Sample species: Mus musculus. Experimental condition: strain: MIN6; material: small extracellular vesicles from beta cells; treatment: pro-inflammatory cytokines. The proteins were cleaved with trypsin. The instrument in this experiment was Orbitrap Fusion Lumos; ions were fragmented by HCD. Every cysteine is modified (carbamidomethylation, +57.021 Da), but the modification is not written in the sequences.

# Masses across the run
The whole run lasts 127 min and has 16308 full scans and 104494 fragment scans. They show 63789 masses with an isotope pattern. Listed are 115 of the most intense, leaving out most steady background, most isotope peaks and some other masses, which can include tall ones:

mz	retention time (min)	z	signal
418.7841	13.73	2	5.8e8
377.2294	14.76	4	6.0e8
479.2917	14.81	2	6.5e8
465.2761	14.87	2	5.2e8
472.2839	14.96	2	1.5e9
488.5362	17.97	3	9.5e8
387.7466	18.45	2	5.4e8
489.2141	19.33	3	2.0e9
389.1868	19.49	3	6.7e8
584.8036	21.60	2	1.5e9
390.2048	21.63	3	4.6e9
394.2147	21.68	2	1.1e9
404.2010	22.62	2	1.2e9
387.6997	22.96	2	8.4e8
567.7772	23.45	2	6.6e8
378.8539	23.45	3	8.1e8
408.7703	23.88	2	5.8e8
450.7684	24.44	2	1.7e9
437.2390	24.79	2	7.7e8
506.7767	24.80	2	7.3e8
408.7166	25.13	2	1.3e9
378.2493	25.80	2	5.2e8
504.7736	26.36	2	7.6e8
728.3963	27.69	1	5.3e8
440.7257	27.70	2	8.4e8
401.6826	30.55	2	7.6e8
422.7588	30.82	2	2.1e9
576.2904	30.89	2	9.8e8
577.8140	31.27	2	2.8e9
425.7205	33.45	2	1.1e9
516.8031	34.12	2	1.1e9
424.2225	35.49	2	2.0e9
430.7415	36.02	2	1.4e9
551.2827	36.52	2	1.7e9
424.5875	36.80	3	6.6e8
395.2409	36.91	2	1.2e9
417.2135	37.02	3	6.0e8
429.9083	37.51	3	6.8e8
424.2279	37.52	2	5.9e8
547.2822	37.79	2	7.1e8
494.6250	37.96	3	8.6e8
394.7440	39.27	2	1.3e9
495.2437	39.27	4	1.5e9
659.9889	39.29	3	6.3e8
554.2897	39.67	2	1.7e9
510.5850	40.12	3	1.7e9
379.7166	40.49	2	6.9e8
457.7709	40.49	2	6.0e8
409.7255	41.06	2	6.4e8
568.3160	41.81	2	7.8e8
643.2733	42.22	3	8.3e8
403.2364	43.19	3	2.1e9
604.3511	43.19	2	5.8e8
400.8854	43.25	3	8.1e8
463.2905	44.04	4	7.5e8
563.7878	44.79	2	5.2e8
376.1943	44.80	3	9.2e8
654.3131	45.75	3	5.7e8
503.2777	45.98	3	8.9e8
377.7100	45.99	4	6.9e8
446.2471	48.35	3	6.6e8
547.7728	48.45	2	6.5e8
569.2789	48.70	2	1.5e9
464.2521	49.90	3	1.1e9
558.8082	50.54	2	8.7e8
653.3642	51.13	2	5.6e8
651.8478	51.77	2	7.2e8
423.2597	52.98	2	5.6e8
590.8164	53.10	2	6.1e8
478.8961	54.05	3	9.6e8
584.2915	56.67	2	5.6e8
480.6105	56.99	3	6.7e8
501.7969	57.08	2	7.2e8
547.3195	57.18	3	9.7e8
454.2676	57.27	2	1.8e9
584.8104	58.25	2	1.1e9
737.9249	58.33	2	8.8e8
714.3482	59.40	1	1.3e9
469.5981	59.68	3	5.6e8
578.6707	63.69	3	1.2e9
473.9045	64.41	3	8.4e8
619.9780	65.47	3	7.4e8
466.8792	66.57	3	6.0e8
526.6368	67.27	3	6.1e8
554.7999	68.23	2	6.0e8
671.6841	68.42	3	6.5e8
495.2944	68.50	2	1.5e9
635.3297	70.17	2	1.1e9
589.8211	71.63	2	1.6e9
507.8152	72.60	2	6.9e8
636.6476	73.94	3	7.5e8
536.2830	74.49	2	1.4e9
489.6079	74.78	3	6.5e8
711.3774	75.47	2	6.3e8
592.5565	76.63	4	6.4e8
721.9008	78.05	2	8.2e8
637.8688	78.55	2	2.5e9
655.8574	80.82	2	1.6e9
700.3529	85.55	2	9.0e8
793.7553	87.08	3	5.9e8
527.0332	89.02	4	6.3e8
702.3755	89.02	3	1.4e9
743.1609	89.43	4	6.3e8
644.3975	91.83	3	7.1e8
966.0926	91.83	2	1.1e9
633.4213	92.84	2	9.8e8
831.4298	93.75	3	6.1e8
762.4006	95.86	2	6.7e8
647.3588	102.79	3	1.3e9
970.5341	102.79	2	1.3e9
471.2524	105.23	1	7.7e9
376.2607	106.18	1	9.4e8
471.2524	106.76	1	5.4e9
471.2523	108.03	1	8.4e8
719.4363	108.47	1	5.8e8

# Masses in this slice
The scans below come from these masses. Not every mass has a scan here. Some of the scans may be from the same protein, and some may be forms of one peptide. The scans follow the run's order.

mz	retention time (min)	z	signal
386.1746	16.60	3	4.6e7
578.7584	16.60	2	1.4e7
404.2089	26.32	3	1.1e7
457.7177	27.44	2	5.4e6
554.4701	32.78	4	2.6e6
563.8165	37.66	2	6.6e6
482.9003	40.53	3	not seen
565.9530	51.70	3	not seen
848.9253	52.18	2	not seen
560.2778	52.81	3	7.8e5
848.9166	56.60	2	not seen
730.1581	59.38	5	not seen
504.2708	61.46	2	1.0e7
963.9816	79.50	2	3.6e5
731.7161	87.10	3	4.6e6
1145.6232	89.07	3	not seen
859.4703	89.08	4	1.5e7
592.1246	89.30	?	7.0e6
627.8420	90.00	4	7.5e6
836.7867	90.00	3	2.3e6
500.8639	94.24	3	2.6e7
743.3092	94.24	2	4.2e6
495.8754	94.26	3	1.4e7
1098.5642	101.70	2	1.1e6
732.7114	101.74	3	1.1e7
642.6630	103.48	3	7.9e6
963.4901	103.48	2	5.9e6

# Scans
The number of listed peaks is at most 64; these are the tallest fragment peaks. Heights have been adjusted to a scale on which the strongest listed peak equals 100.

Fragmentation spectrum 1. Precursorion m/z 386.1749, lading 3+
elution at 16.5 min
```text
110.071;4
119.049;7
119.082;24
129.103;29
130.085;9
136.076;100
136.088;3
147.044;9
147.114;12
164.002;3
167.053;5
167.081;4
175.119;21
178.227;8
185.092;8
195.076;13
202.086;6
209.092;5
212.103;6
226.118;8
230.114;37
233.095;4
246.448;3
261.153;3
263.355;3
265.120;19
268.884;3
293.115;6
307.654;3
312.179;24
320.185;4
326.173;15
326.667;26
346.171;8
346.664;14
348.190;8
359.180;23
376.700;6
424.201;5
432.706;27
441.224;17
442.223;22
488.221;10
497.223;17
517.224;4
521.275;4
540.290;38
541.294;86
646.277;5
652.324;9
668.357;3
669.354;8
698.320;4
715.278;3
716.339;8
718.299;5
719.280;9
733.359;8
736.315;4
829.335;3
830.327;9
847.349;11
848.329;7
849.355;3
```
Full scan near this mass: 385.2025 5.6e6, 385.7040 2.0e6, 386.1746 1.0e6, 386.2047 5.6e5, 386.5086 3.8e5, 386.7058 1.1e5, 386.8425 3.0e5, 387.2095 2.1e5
Likeliest peptide: YEMNRDSNK, probability 99%
Peak labels: y1 147.114 | y2 261.153 | y3 348.190 | y6 733.359 | y7++ 432.706 | y8++ 497.223 | b2 293.115 | y1-H2O 129.103 | y1-NH3 130.085 | y6-NH3 716.339 | y8-H2O++ 488.221 | a2 265.120 | int MNRD 517.224 | imm(Y) 136.076

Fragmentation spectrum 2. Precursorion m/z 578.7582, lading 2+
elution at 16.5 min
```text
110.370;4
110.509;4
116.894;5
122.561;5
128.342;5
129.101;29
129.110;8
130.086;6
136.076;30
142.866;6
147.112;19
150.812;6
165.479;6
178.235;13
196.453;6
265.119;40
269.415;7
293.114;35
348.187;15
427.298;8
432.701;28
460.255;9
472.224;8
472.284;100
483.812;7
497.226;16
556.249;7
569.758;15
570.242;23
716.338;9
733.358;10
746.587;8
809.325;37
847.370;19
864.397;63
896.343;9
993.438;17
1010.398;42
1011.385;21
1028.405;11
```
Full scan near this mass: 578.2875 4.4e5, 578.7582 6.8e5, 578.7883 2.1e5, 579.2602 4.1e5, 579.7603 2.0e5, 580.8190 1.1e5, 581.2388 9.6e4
The same neutral mass as scan 1, at another charge and at about the same time. The peaks in common include that scan's b2, y1, y3, y6, y7++ and y8++.
Likeliest peptide: YEMNRDSNK, probability 99%
Peak labels: y1 147.112 | y3 348.187 | y6 733.358 | y7 864.397 | y7++ 432.701 | y8 993.438 | y8++ 497.226 | b2 293.114 | b6 809.325 | b7 896.343 | b8 1010.398 | y1-H2O 129.101 | y1-NH3 130.086 | y6-NH3 716.338 | y7-NH3 847.370 | a2 265.119 | prec-H2O++ 569.758 | prec-NH3++ 570.242 | imm(Y) 136.076

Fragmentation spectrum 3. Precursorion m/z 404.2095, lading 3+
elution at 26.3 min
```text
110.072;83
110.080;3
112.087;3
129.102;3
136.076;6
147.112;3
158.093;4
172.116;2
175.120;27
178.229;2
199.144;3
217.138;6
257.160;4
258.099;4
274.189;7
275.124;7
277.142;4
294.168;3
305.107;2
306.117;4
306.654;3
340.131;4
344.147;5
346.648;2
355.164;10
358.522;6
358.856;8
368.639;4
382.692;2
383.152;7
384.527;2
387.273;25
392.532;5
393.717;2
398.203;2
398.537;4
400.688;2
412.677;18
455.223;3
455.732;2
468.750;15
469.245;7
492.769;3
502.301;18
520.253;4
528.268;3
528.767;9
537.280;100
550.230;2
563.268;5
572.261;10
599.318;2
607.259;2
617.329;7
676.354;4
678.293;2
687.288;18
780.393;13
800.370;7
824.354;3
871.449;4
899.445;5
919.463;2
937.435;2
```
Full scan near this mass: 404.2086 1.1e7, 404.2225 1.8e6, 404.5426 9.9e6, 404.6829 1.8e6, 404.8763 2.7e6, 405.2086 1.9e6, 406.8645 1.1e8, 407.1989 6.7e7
Likeliest peptide: HHRYDDLVR, probability 99%
Peak labels: y1 175.120 | y2 274.189 | y3 387.273 | y4 502.301 | y5 617.329 | y6 780.393 | y7++ 468.750 | y8++ 537.280 | y8+++ 358.522 | b2 275.124 | b5++ 355.164 | b6 824.354 | b6++ 412.677 | b7 937.435 | y1-NH3 158.093 | y2-NH3 257.160 | y5-H2O 599.318 | y7-NH3 919.463 | y8-NH3++ 528.767 | b5-NH3++ 346.648 | prec-H2O+++ 398.203 | prec-NH3+++ 398.537 | int HR 294.168 | int DDL 344.147 | int RYDD 550.230 | int HRYD 572.261 | imm(H) 110.072 | imm(R-NH3) 112.087 | imm(Y) 136.076 | y8+++ isotope 358.856

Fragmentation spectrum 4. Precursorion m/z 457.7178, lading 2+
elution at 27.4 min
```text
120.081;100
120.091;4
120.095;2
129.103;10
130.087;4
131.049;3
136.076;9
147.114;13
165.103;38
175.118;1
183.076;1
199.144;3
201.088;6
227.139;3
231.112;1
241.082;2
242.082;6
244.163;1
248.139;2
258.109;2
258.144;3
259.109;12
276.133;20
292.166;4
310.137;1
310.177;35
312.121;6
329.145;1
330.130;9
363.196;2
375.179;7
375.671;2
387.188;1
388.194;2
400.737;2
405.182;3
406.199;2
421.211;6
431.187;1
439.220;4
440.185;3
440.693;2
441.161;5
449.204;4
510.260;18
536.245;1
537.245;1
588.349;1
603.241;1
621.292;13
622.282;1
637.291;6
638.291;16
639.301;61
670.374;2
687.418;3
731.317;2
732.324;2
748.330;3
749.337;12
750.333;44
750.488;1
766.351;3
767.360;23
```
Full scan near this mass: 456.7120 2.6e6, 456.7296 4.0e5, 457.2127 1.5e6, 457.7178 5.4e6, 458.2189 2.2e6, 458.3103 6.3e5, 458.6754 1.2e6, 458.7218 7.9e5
Likeliest peptide: FQEAEYK, probability 99%
Peak labels: y1 147.114 | y2 310.177 | y3 439.220 | y4 510.260 | y5 639.301 | y6 767.360 | b2 276.133 | b3 405.182 | y1-H2O 129.103 | y1-NH3 130.087 | y2-H2O 292.166 | y3-H2O 421.211 | y5-H2O 621.292 | y6-NH3 750.333 | y6-H2O++ 375.179 | y6-NH3++ 375.671 | b2-NH3 259.109 | a2 248.139 | prec-NH3++ 449.204 | int EA-H2O 183.076 | int EA 201.088 | int QE 258.109 | int EAE-H2O 312.121 | int QEA 329.145 | int EAE 330.130 | imm(F) 120.081 | imm(Y) 136.076

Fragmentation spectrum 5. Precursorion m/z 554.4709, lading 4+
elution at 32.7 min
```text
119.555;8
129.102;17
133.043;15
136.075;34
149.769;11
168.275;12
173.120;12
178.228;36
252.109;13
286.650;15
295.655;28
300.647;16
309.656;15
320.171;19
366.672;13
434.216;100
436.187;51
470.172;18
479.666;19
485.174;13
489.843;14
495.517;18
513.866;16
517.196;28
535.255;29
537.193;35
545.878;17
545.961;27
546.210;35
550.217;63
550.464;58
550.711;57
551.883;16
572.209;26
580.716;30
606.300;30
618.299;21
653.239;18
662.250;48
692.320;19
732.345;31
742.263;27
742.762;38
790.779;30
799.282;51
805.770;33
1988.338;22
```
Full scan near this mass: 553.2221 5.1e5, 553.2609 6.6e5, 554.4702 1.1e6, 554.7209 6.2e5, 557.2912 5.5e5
Likeliest peptide: YRNPSNCYGEESNAVCEK with a potassium ion in place of a proton (+37.956 Da); the site is not settled, probability 90%
Peak labels: y3 436.187 | y4 535.255 | y5 606.300 | y10++ 580.716 | y11++ 662.250 | y12++ 742.263 | y13++ 799.282 | b2 320.171 | b3 434.216 | b5 618.299 | b5++ 309.656 | b6 732.345 | b6++ 366.672 | y1-H2O 129.102 | y10-NH3++ 572.209 | y11-H2O++ 653.239 | y13-NH3++ 790.779 | b5-H2O++ 300.647 | prec-NH3++++ 550.217 | imm(C(cam)) 133.043 | imm(Y) 136.075 | prec-NH3++++ isotope 550.464 | prec-NH3++++ 2nd isotope 550.711 | y12++ isotope 742.762

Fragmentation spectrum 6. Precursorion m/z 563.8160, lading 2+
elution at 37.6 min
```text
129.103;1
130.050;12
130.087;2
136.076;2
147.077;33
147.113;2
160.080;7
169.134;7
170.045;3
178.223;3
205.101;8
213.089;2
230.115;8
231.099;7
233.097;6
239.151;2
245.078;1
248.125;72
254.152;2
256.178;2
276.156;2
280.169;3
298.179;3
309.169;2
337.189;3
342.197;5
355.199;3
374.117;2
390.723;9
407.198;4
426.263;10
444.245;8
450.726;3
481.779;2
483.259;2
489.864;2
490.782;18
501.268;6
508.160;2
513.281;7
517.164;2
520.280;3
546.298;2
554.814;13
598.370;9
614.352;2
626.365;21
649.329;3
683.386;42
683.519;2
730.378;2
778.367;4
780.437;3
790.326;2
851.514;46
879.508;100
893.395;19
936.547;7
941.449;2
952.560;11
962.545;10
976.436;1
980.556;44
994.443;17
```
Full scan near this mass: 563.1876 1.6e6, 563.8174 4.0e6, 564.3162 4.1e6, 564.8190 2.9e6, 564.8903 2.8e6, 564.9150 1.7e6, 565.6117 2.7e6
Likeliest peptide: VREQLGPVTQ, probability 99%
Peak labels: y1 147.077 | y2 248.125 | y4 444.245 | y5 501.268 | y6 614.352 | b2 256.178 | b4 513.281 | b5 626.365 | b6 683.386 | b6++ 342.197 | b7 780.437 | b7++ 390.723 | b8 879.508 | b9 980.556 | b9++ 490.782 | y1-NH3 130.050 | y2-H2O 230.115 | y2-NH3 231.099 | y5-H2O 483.259 | b2-NH3 239.151 | b9-H2O 962.545 | b9-H2O++ 481.779 | a5 598.370 | a8 851.514 | a9 952.560 | prec-H2O++ 554.814 | int GPV 254.152 | int PVT-H2O 280.169 | int PVT 298.179 | int GPVT 355.199

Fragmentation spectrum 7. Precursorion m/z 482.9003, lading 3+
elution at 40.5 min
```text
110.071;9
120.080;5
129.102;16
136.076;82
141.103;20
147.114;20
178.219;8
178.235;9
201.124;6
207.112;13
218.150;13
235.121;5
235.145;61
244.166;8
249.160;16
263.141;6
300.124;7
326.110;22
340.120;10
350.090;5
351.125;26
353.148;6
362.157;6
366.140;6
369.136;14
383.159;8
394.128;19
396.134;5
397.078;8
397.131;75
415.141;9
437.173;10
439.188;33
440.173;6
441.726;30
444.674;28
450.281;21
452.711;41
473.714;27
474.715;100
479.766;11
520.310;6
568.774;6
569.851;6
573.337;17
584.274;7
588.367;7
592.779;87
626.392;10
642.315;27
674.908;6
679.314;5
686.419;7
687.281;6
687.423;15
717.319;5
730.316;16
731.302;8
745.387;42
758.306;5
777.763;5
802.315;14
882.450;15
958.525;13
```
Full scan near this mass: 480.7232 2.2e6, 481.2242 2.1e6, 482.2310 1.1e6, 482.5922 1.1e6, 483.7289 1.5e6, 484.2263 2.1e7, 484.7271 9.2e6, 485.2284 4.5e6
Likeliest peptide: YVGNMHGN[+0.9840]EVLGR, probability 65%
Peak labels: y5 573.337 | y7 745.387 | y8 882.450 | y8++ 441.726 | y11++ 592.779 | y12++ 642.315 | b2 263.141 | a2 235.145 | int GNMH 440.173 | imm(H) 110.071 | imm(Y) 136.076

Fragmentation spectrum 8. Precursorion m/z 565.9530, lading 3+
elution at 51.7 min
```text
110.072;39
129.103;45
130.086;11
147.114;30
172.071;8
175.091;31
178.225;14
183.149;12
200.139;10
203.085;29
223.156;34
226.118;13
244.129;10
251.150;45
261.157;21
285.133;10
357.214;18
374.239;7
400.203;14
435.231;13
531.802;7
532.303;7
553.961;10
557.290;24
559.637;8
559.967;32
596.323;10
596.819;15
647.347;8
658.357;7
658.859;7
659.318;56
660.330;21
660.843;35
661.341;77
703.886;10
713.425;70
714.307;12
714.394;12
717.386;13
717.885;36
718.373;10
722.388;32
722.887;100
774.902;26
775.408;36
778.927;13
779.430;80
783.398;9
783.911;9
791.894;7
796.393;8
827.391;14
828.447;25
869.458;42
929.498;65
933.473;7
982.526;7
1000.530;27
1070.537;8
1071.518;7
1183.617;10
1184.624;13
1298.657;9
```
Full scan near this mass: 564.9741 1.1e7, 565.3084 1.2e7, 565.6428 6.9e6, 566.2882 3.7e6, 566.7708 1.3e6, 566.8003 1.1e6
Likeliest peptide: NGGPNHHLPLPDNWK, probability 90%
Peak labels: y1 147.114 | y5 659.318 | y7 869.458 | y7++ 435.231 | y8 982.526 | b2 172.071 | b7 714.307 | b8 827.391 | y1-H2O 129.103 | y1-NH3 130.086 | imm(H) 110.072

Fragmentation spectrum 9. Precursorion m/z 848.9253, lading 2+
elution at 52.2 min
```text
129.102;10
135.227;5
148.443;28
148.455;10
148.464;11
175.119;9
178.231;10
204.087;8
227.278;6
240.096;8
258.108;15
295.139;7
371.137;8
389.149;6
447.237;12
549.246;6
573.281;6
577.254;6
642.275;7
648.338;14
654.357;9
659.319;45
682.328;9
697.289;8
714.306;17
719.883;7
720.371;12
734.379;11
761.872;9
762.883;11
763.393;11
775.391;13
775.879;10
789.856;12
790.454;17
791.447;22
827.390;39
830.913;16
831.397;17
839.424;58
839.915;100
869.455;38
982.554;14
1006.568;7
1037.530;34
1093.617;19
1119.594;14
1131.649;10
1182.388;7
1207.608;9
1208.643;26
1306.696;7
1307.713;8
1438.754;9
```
Likeliest peptide: NGGPNHHLPLPDNWK via the M+1 peak, probability 99%
Peak labels: y3 447.237 | y5 659.319 | y7 869.455 | y8 982.554 | y9 1119.594 | y12++ 734.379 | y13++ 762.883 | b6 577.254 | b7 714.306 | b8 827.390 | b10 1037.530 | b13++ 682.328 | y1-H2O 129.102 | b7-NH3 697.289 | prec-H2O++ 839.424 | prec-NH3++ 839.915

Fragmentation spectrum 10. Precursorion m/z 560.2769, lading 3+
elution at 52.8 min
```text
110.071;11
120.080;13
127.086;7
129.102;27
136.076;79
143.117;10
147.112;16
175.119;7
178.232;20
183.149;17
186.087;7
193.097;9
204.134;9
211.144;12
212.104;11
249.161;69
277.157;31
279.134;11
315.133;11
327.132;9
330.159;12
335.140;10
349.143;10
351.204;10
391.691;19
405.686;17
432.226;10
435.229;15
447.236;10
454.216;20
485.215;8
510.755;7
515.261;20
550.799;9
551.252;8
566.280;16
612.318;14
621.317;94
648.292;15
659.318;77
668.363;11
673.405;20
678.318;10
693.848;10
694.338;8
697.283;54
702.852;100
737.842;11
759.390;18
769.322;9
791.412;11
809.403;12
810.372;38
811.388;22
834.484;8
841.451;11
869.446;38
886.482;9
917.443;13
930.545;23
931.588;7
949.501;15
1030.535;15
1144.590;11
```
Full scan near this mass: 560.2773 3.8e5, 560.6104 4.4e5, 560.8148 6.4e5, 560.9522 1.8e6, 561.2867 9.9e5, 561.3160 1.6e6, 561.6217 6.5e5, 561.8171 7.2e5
Compared with scan 8, the neutral mass is about 17.03 Da lighter. Recurring here: scan 8's y1, y5, y7 and y7++. Shifted by that mass: scan 8's b7 to 697.283, b8 to 810.372.
Likeliest peptide: N[-17.0265]GGPNHHLPLPDNWK, probability 50%; or NGGPN[-17.0265]HHLPLPDNWK, probability 20%
Positional isomers that this scan does not fully resolve.
Peak labels (top candidate): y1 147.112 | y3 447.236 | y5 659.318 | y5++ 330.159 | y7 869.446 | y7++ 435.229 | y14++ 791.412 | b7 697.283 | b7++ 349.143 | b8 810.372 | b8++ 405.686 | b9++ 454.216 | b10++ 510.755 | y1-H2O 129.102 | int GGP 212.104 | int PDN 327.132 | imm(H) 110.071

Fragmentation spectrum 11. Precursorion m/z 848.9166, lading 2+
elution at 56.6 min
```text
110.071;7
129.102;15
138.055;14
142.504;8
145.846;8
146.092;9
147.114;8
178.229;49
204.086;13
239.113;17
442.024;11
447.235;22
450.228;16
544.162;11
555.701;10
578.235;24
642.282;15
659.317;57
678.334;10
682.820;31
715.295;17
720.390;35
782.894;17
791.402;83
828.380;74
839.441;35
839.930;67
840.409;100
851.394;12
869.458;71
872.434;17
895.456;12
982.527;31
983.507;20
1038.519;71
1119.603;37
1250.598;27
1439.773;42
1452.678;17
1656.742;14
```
Against scan 8, this peptide measures about 0.98 Da heavier. The peaks in common include scan 8's y1, y5 and y7. Shifted by that mass: scan 8's b7 to 715.295, b8 to 828.380.
Likeliest peptide: N[+0.9840]GGPNHHLPLPDNWK, probability 99%
Peak labels: y1 147.114 | y3 447.235 | y5 659.317 | y7 869.458 | y9 1119.603 | y14++ 791.402 | b6 578.235 | b7 715.295 | b8 828.380 | b10 1038.519 | b12 1250.598 | b13++ 682.820 | y1-H2O 129.102 | y14-NH3++ 782.894 | prec-NH3++ 840.409 | imm(H) 110.071

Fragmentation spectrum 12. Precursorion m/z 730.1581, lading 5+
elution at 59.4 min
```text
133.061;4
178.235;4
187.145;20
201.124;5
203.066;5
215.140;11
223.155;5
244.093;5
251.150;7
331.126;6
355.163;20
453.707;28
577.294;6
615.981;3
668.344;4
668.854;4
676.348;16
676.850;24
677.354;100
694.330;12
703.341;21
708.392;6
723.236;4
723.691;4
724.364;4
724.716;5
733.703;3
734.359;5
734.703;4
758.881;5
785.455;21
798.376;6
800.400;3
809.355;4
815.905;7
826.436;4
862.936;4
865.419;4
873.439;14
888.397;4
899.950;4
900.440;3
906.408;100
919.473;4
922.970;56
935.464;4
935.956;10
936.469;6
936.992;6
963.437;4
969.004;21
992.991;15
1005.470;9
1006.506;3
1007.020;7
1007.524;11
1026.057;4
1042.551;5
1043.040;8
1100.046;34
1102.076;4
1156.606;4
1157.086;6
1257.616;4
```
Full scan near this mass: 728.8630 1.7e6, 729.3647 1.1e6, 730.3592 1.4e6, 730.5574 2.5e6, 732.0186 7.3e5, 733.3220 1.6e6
Likeliest peptide: TLNPEHLGQGGVQREEVPAADLSDQVPDTESETK, probability 90%
Peak labels: y6 694.330 | y7 809.355 | y8 906.408 | y8++ 453.707 | y9 1005.470 | b2 215.140 | b16++ 873.439 | b17++ 922.970 | b19++ 1007.020 | b21++ 1100.046 | b21+++ 733.703 | b22++ 1156.606 | b23+++ 800.400 | b24++ 1257.616 | y8-H2O 888.397 | a2 187.145 | int LS 201.124 | int SD 203.066 | int HL-CO 223.155 | int DQ 244.093 | int HL 251.150 | int SDQ 331.126 | int PAAD 355.163 | b19++ isotope 1007.524

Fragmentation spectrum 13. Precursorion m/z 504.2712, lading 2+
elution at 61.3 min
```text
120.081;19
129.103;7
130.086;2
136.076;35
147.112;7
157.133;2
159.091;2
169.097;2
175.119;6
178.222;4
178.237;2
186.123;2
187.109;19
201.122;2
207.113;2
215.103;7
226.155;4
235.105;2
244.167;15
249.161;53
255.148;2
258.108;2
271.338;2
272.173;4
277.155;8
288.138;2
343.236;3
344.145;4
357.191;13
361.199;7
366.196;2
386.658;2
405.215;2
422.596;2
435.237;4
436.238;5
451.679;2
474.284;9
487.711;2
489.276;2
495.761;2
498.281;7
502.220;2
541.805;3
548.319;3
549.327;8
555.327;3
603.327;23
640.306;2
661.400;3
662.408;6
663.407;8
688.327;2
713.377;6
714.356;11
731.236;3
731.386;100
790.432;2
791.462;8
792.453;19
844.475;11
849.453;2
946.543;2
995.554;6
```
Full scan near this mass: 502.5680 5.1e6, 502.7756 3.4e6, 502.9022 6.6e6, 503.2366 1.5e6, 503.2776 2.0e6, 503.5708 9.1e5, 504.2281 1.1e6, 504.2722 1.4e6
Likeliest peptide: YIQELWR, probability 99%
Peak labels: y1 175.119 | y2 361.199 | y3 474.284 | y4 603.327 | y5 731.386 | y5++ 366.196 | y6 844.475 | b2 277.155 | b3 405.215 | y5-H2O 713.377 | y5-NH3 714.356 | y5-H2O++ 357.191 | a2 249.161 | prec-NH3++ 495.761 | int QE 258.108 | imm(Y) 136.076 | imm(W) 159.091
Likely interfering peptide: DVELLYPR, charge 2, m/z 502.78; its peaks: b2 215.103 | y2 272.173 | b3 344.145 | y3 435.237 | y4 548.319 | y5 661.400

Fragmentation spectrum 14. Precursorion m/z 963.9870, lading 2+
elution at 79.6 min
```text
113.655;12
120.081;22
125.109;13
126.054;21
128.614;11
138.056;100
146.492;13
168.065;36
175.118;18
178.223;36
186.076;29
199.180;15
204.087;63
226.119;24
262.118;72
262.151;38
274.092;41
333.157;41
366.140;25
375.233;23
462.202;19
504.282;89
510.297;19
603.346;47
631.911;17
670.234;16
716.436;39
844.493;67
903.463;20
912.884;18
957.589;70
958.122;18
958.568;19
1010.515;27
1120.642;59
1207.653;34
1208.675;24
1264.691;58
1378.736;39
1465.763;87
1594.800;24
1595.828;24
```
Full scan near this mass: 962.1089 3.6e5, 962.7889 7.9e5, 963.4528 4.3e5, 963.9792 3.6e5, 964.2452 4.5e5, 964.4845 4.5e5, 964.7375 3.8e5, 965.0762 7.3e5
Likeliest peptide: FNAESNGSYLQLVEISR, probability 99%
Peak labels: y1 175.118 | y2 262.151 | y3 375.233 | y4 504.282 | y5 603.346 | y6 716.436 | y7 844.493 | y8 957.589 | y9 1120.642 | y10 1207.653 | y11 1264.691 | y12 1378.736 | y13 1465.763 | y14 1594.800 | b2 262.118 | b3 333.157 | b4 462.202 | imm(F) 120.081

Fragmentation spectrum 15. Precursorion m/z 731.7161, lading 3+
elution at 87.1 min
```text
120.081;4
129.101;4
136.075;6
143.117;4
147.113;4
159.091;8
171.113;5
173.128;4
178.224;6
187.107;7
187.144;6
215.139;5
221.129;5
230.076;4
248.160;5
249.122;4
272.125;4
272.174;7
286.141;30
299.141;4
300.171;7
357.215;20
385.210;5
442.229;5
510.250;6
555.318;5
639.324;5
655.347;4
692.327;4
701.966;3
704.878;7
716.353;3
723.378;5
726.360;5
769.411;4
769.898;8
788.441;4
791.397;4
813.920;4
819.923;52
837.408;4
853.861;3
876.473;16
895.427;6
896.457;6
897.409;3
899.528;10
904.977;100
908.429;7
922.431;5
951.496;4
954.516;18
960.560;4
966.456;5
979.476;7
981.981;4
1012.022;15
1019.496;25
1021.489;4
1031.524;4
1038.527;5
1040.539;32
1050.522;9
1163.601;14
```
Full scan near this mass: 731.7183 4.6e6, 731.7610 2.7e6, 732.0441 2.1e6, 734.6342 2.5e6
Likeliest peptide: LGDVGITEVFSDRADLSGITK, probability 90%
Peak labels: y1 147.113 | y2 248.160 | y9 960.560 | y12++ 655.347 | y13++ 704.878 | y14++ 769.411 | y15++ 819.923 | y16++ 876.473 | y17++ 904.977 | y18++ 954.516 | y19++ 1012.022 | y20++ 1040.539 | b2 171.113 | b3 286.141 | b4 385.210 | b5 442.229 | b6 555.318 | b10 1031.524 | y1-H2O 129.101 | y17-NH3++ 896.457 | b18-NH3++ 908.429 | a2 143.117 | a4 357.215 | int IT-CO 187.144 | int IT 215.139 | int GDV 272.125 | imm(F) 120.081

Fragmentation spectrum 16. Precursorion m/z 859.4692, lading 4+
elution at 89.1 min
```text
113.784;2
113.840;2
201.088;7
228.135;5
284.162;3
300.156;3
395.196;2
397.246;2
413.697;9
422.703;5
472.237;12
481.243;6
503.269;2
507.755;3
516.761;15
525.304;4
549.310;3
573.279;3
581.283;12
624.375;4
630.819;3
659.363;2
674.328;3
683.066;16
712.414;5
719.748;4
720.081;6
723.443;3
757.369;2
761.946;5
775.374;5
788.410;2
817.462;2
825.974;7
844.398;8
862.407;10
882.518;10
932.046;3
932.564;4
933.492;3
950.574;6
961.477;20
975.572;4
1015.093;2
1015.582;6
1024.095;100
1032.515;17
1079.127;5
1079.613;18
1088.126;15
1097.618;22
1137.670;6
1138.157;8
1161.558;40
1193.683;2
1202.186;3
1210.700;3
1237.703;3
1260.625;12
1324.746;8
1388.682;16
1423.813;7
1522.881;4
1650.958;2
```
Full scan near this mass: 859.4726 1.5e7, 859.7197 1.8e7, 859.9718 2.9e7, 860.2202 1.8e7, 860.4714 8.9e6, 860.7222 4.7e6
Likeliest peptide: RETWTTSVAEVQPSVLQVVNLPLVERPVCK, probability 99%
Peak labels: y4 503.269 | y5 659.363 | y6 788.410 | y9 1097.618 | y9++ 549.310 | y10 1210.700 | y11 1324.746 | y12 1423.813 | y12++ 712.414 | y13 1522.881 | y13++ 761.946 | y14 1650.958 | y14++ 825.974 | y15++ 882.518 | y16++ 932.046 | y17++ 975.572 | y18++ 1024.095 | y18+++ 683.066 | y19++ 1088.126 | y20++ 1137.670 | y21++ 1202.186 | y22++ 1237.703 | b4 573.279 | b5 674.328 | b6 775.374 | b7 862.407 | b8 961.477 | b8++ 481.243 | b9 1032.515 | b9++ 516.761 | b10 1161.558 | b10++ 581.283 | b11 1260.625 | b11++ 630.819 | b12 1388.682 | y9-H2O 1079.613 | y10-NH3 1193.683 | y14-NH3++ 817.462 | y18-H2O++ 1015.093 | y18-NH3++ 1015.582 | y19-H2O++ 1079.127 | b6-H2O 757.369 | b7-H2O 844.398 | b7-H2O++ 422.703 | b8-H2O++ 472.237 | b9-H2O++ 507.755 | int AE 201.088 | int VQ 228.135 | int PSV 284.162 | int VAE 300.156 | int PSVL 397.246 | int PSVLQ 525.304 | int PSVLQV 624.375

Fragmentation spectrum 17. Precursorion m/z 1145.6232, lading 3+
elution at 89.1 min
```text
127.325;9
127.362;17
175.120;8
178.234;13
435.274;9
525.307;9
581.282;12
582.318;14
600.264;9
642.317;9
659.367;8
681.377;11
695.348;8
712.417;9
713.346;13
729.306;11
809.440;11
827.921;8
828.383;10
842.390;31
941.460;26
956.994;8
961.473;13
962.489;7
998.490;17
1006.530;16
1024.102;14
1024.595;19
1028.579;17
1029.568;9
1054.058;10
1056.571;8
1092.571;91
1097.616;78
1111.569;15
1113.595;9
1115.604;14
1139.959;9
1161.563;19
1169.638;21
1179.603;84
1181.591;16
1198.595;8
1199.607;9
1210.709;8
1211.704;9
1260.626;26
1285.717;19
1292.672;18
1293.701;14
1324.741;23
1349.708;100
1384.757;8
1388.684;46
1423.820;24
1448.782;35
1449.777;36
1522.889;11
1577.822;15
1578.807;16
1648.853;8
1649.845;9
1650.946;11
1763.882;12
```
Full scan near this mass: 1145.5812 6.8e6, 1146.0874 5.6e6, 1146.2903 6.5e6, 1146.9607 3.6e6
The same neutral mass as scan 16, in a different charge state and at about the same time. The peaks in common include that scan's y9, y10, y11, y12, y12++, y13, y14 and y18++.
Likeliest peptide: RETWTTSVAEVQPSVLQVVNLPLVERPVCK, probability 90%
Peak labels: y5 659.367 | y9 1097.616 | y10 1210.709 | y11 1324.741 | y12 1423.820 | y12++ 712.417 | y13 1522.889 | y14 1650.946 | y18++ 1024.102 | b8 961.473 | b10 1161.563 | b10++ 581.282 | b11 1260.626 | b12 1388.684 | b17++ 956.994 | b18++ 1006.530 | b21++ 1169.638 | b15-NH3++ 827.921 | prec-NH3+++ 1139.959 | int PSVLQ 525.307 | y18++ isotope 1024.595 | y10 isotope 1211.704
Likely interfering peptide: IVEGQDAEVGLSPWQVM[+15.9949]LFR, charge 2, m/z 1145.58; its peaks: y1 175.120 | y3 435.274 | b6 642.317 | y5 681.377 | b7 713.346 | y6 809.440 | b8 842.390 | b9 941.460 | y8 1092.571 | b11 1111.569 | y9 1179.603 | b12 1198.595 | y11 1349.708 | y12 1448.782 | y13 1577.822 | y14 1648.853 | y15 1763.882

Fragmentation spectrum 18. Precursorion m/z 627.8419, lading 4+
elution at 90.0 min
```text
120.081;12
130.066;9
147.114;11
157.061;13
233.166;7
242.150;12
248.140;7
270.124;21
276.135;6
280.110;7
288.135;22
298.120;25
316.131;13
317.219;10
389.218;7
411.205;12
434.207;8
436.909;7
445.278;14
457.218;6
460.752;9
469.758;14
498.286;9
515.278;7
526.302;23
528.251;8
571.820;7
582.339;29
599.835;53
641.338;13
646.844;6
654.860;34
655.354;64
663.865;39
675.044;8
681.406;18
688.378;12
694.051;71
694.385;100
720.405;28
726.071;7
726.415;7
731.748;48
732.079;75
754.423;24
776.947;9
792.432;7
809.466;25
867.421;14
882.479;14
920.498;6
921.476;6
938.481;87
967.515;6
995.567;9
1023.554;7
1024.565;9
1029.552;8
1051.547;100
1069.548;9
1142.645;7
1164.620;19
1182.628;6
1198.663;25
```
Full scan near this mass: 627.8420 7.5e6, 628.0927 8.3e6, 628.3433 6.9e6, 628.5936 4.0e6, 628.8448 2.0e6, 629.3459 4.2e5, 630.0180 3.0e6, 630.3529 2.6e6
Likeliest peptide: EWLGNREALIQFLEQVHQGIK, probability 99%
Peak labels: y1 147.114 | y3 317.219 | y4 445.278 | y5 582.339 | y6 681.406 | y7 809.466 | y8++ 469.758 | y9++ 526.302 | y10 1198.663 | y10++ 599.835 | y11++ 663.865 | y12++ 720.405 | y13++ 776.947 | y17+++ 675.044 | y18+++ 694.051 | y19+++ 731.748 | b2 316.131 | b9 1069.548 | b10 1182.628 | y7-NH3 792.432 | y8-H2O 920.498 | y8-NH3 921.476 | y8-H2O++ 460.752 | y11-H2O++ 654.860 | y11-NH3++ 655.354 | b2-H2O 298.120 | b3-H2O 411.205 | b7-H2O 867.421 | b7-H2O++ 434.207 | b9-H2O 1051.547 | b10-H2O 1164.620 | b11-H2O++ 646.844 | a2 288.135 | int IQ 242.150 | int QF-CO 248.140 | int QF 276.135 | int IQF 389.218 | int GNRE 457.218 | imm(F) 120.081 | y18+++ isotope 694.385 | y19+++ isotope 732.079

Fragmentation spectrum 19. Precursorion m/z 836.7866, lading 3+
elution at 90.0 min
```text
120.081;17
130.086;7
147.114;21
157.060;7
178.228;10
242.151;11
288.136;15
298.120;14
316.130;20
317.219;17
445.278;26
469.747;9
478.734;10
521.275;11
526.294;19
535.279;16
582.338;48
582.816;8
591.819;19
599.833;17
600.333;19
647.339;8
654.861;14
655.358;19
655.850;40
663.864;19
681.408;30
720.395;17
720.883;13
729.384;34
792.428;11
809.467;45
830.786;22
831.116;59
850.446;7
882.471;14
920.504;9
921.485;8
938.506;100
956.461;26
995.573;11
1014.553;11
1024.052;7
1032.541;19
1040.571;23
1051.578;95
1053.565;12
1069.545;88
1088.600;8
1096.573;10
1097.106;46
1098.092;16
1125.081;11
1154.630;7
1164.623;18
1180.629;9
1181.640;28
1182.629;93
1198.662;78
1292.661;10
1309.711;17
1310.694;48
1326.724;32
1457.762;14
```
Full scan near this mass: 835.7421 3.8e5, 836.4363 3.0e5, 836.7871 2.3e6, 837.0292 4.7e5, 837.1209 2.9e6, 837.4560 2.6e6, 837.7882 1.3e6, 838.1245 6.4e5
Same neutral mass as scan 18, at another charge and at about the same time. The peaks in common include that scan's y4, y5, y6, y7, y9++, y10, y10++ and y11++.
Likeliest peptide: EWLGNREALIQFLEQVHQGIK, probability 99%
Peak labels: y1 147.114 | y3 317.219 | y4 445.278 | y5 582.338 | y6 681.408 | y7 809.467 | y8 938.506 | y9++ 526.294 | y10 1198.662 | y10++ 599.833 | y11 1326.724 | y11++ 663.864 | y18++ 1040.571 | y19++ 1097.106 | b2 316.130 | b8 956.461 | b8++ 478.734 | b9 1069.545 | b9++ 535.279 | b10 1182.629 | b10++ 591.819 | b11 1310.694 | b11++ 655.850 | b12 1457.762 | b12++ 729.384 | b14++ 850.446 | b17++ 1032.541 | b18++ 1096.573 | b19++ 1125.081 | y1-NH3 130.086 | y8-H2O 920.504 | y8-NH3 921.485 | y11-H2O++ 654.861 | y11-NH3++ 655.358 | y19-NH3++ 1088.600 | b2-H2O 298.120 | b10-H2O 1164.623 | b10-H2O++ 582.816 | b11-NH3++ 647.339 | a2 288.136 | a10 1154.630 | prec-H2O+++ 830.786 | prec-NH3+++ 831.116 | int IQ 242.151 | imm(F) 120.081 | y10++ isotope 600.333

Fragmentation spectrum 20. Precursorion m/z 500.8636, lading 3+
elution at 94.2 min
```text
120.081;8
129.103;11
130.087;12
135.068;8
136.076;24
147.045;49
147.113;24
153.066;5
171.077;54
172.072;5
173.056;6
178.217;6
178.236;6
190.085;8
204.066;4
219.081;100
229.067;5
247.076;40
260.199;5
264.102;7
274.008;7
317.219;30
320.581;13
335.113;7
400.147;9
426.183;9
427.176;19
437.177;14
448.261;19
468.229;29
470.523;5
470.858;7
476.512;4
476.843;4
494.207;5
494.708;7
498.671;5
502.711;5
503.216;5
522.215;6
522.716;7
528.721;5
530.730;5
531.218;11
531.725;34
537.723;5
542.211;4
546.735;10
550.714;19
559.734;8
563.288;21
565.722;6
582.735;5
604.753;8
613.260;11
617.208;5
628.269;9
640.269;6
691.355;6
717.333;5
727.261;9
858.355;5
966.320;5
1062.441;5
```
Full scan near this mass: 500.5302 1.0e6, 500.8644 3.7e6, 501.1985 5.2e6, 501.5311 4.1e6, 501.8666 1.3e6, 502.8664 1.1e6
Likeliest peptide: not identified

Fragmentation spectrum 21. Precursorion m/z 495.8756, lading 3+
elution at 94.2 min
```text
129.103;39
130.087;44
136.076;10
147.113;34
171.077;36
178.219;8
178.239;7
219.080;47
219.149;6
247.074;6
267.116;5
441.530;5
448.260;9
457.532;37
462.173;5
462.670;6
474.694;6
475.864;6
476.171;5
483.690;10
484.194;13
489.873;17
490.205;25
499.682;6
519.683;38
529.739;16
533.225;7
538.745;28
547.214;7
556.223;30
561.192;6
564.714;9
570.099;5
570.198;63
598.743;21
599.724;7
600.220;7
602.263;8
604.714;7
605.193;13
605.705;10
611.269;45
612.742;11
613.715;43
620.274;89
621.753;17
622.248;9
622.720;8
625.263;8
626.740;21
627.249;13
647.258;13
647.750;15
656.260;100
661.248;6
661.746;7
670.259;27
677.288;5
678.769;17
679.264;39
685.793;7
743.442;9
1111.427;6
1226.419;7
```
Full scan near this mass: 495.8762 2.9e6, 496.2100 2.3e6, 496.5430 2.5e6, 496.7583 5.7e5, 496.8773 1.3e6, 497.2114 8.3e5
Likeliest peptide: DMYSFLQDMGLK with a calcium ion in place of two protons (+37.947 Da); the site is not settled, probability 90%
Peak labels: y1 147.113 | y4 448.260 | y9++ 538.745 | y10++ 620.274 | y11++ 685.793 | y11+++ 457.532 | b2 247.074 | b10 1226.419 | y1-H2O 129.103 | y1-NH3 130.087 | y9-H2O++ 529.739 | y10-H2O++ 611.269 | y11-NH3++ 677.288 | a2 219.080 | prec-H2O+++ 489.873 | imm(Y) 136.076 | prec-H2O+++ isotope 490.205

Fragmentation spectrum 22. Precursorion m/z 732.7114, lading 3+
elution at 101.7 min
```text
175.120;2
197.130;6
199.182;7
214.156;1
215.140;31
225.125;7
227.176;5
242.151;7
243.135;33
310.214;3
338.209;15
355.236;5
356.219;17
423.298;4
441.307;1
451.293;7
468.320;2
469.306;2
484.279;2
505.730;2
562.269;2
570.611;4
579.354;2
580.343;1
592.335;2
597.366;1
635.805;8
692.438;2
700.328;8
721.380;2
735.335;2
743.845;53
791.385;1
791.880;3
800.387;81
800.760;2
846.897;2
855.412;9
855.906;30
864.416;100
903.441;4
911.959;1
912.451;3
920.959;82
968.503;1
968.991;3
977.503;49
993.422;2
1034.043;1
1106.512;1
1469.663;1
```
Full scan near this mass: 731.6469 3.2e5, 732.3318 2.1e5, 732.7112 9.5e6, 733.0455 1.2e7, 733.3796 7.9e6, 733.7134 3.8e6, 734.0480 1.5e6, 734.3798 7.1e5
Likeliest peptide: ELLLQLSEFLCEEFRNR, probability 99%
Peak labels: y1 175.120 | y4 592.335 | y5 721.380 | y7++ 505.730 | y8++ 562.269 | y9++ 635.805 | y10++ 700.328 | y11++ 743.845 | y12++ 800.387 | y13++ 864.416 | y14++ 920.959 | y15++ 977.503 | y16++ 1034.043 | b2 243.135 | b3 356.219 | b4 469.306 | b5 597.366 | y7-NH3 993.422 | y8-NH3 1106.512 | y11-NH3 1469.663 | y11-NH3++ 735.335 | y12-H2O++ 791.385 | y12-NH3++ 791.880 | y13-H2O++ 855.412 | y13-NH3++ 855.906 | y14-H2O++ 911.959 | y14-NH3++ 912.451 | y15-H2O++ 968.503 | y15-NH3++ 968.991 | b2-H2O 225.125 | b3-H2O 338.209 | b4-H2O 451.293 | b5-H2O 579.354 | b5-NH3 580.343 | b6-H2O 692.438 | a2 215.140 | a4 441.307 | int LL-CO 199.182 | int LQ-CO 214.156 | int LL 227.176 | int LQ 242.151 | int LLQ 355.236 | int LLLQ 468.320

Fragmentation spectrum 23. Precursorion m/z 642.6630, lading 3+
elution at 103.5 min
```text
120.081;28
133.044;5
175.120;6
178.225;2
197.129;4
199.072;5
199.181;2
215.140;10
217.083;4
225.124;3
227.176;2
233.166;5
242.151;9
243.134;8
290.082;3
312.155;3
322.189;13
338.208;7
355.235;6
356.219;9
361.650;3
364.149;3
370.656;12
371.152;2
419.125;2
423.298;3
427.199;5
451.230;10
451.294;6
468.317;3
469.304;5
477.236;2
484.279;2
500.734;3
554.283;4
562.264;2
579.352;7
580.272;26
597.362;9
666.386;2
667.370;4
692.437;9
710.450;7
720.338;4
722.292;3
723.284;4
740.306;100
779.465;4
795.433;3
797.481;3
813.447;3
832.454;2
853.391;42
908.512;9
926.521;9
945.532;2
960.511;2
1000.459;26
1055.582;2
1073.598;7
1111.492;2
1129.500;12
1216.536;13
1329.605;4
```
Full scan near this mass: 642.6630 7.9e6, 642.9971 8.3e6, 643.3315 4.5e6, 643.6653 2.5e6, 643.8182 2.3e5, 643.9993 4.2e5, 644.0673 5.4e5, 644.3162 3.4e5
Relative to scan 22, the neutral mass is about 270.15 Da lighter. The peaks in common include that scan's b2, b3, b4, b5 and y1. Shifted by that mass, divided by the ion's charge: that scan's y4 to 322.189 (y2 here), y5 to 451.230 (y3 here), y7++ to 370.656 (y5++ here), y8++ to 427.199 (y6++ here), y9++ to 500.734 (y7++ here).
Likeliest peptide: ELLLQLSEFLCEEFR, probability 99%
Peak labels: y1 175.120 | y2 322.189 | y3 451.230 | y4 580.272 | y5 740.306 | y5++ 370.656 | y6 853.391 | y6++ 427.199 | y7 1000.459 | y7++ 500.734 | y8 1129.500 | y9 1216.536 | b2 243.134 | b3 356.219 | b4 469.304 | b5 597.362 | b6 710.450 | b7 797.481 | b8 926.521 | b9 1073.598 | y4-H2O 562.264 | y5-H2O 722.292 | y5-NH3 723.284 | y5-H2O++ 361.650 | y8-H2O 1111.492 | y11-H2O++ 720.338 | b2-H2O 225.124 | b3-H2O 338.208 | b4-H2O 451.294 | b5-H2O 579.352 | b6-H2O 692.437 | b7-H2O 779.465 | b8-H2O 908.512 | b9-H2O 1055.582 | a2 215.140 | int SE-H2O 199.072 | int LL-CO 199.181 | int SE 217.083 | int LL 227.176 | int LQ 242.151 | int CE 290.082 | int LLQ 355.235 | int SEF 364.149 | int CEE 419.125 | int LLLQ 468.317 | int LSEF 477.236 | imm(F) 120.081 | imm(C(cam)) 133.044

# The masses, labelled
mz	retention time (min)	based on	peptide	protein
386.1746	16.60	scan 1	YEMNRDSNK	-
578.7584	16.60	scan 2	YEMNRDSNK	-
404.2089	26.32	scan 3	HHRYDDLVR	Cpn1
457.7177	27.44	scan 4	FQEAEYK	-
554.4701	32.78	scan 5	YRNPSNCYGEESNAVCEK plus a potassium ion in place of a proton (+37.956 Da), site not determined	-
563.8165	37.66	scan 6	VREQLGPVTQ	-
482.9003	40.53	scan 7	YVGNMHGN[+0.9840]EVLGR (uncertain)	Cpn1, if the peptide is right
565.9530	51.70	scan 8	NGGPNHHLPLPDNWK	Cpn1
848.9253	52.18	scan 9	NGGPNHHLPLPDNWK via the M+1 peak	Cpn1
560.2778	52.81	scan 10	N[-17.0265]GGPNHHLPLPDNWK (uncertain)	Cpn1, if the peptide is right
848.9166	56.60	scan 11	N[+0.9840]GGPNHHLPLPDNWK	Cpn1
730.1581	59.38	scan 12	TLNPEHLGQGGVQREEVPAADLSDQVPDTESETK	-
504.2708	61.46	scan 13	YIQELWR	Rpl15
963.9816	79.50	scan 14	FNAESNGSYLQLVEISR	-
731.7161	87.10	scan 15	LGDVGITEVFSDRADLSGITK	-
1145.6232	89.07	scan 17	RETWTTSVAEVQPSVLQVVNLPLVERPVCK	-
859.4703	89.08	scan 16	RETWTTSVAEVQPSVLQVVNLPLVERPVCK	-
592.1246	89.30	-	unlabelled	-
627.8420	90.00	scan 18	EWLGNREALIQFLEQVHQGIK	Cpn1
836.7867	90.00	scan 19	EWLGNREALIQFLEQVHQGIK	Cpn1
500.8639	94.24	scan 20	unlabelled	-
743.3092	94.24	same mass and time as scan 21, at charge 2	DMYSFLQDMGLK and a calcium ion in place of two protons (+37.947 Da), position not fixed by the fragments	-
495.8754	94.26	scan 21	DMYSFLQDMGLK with a calcium ion in place of two protons (+37.947 Da) (unlocalised)	-
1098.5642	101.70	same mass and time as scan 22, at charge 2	ELLLQLSEFLCEEFRNR	Cpn1
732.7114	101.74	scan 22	ELLLQLSEFLCEEFRNR	Cpn1
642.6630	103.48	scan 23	ELLLQLSEFLCEEFR	Cpn1
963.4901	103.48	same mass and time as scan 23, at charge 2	ELLLQLSEFLCEEFR	Cpn1

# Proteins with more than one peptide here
- Scans 3, 8, 9, 11, 18, 19, 22 and 23: 5 peptides of Carboxypeptidase N catalytic chain (Cpn1, Q9JJN5). These scans cover residues 25-33, 94-110, 176-190 and 323-343 of its 457 residues. Scans 7 and 10 may belong here too.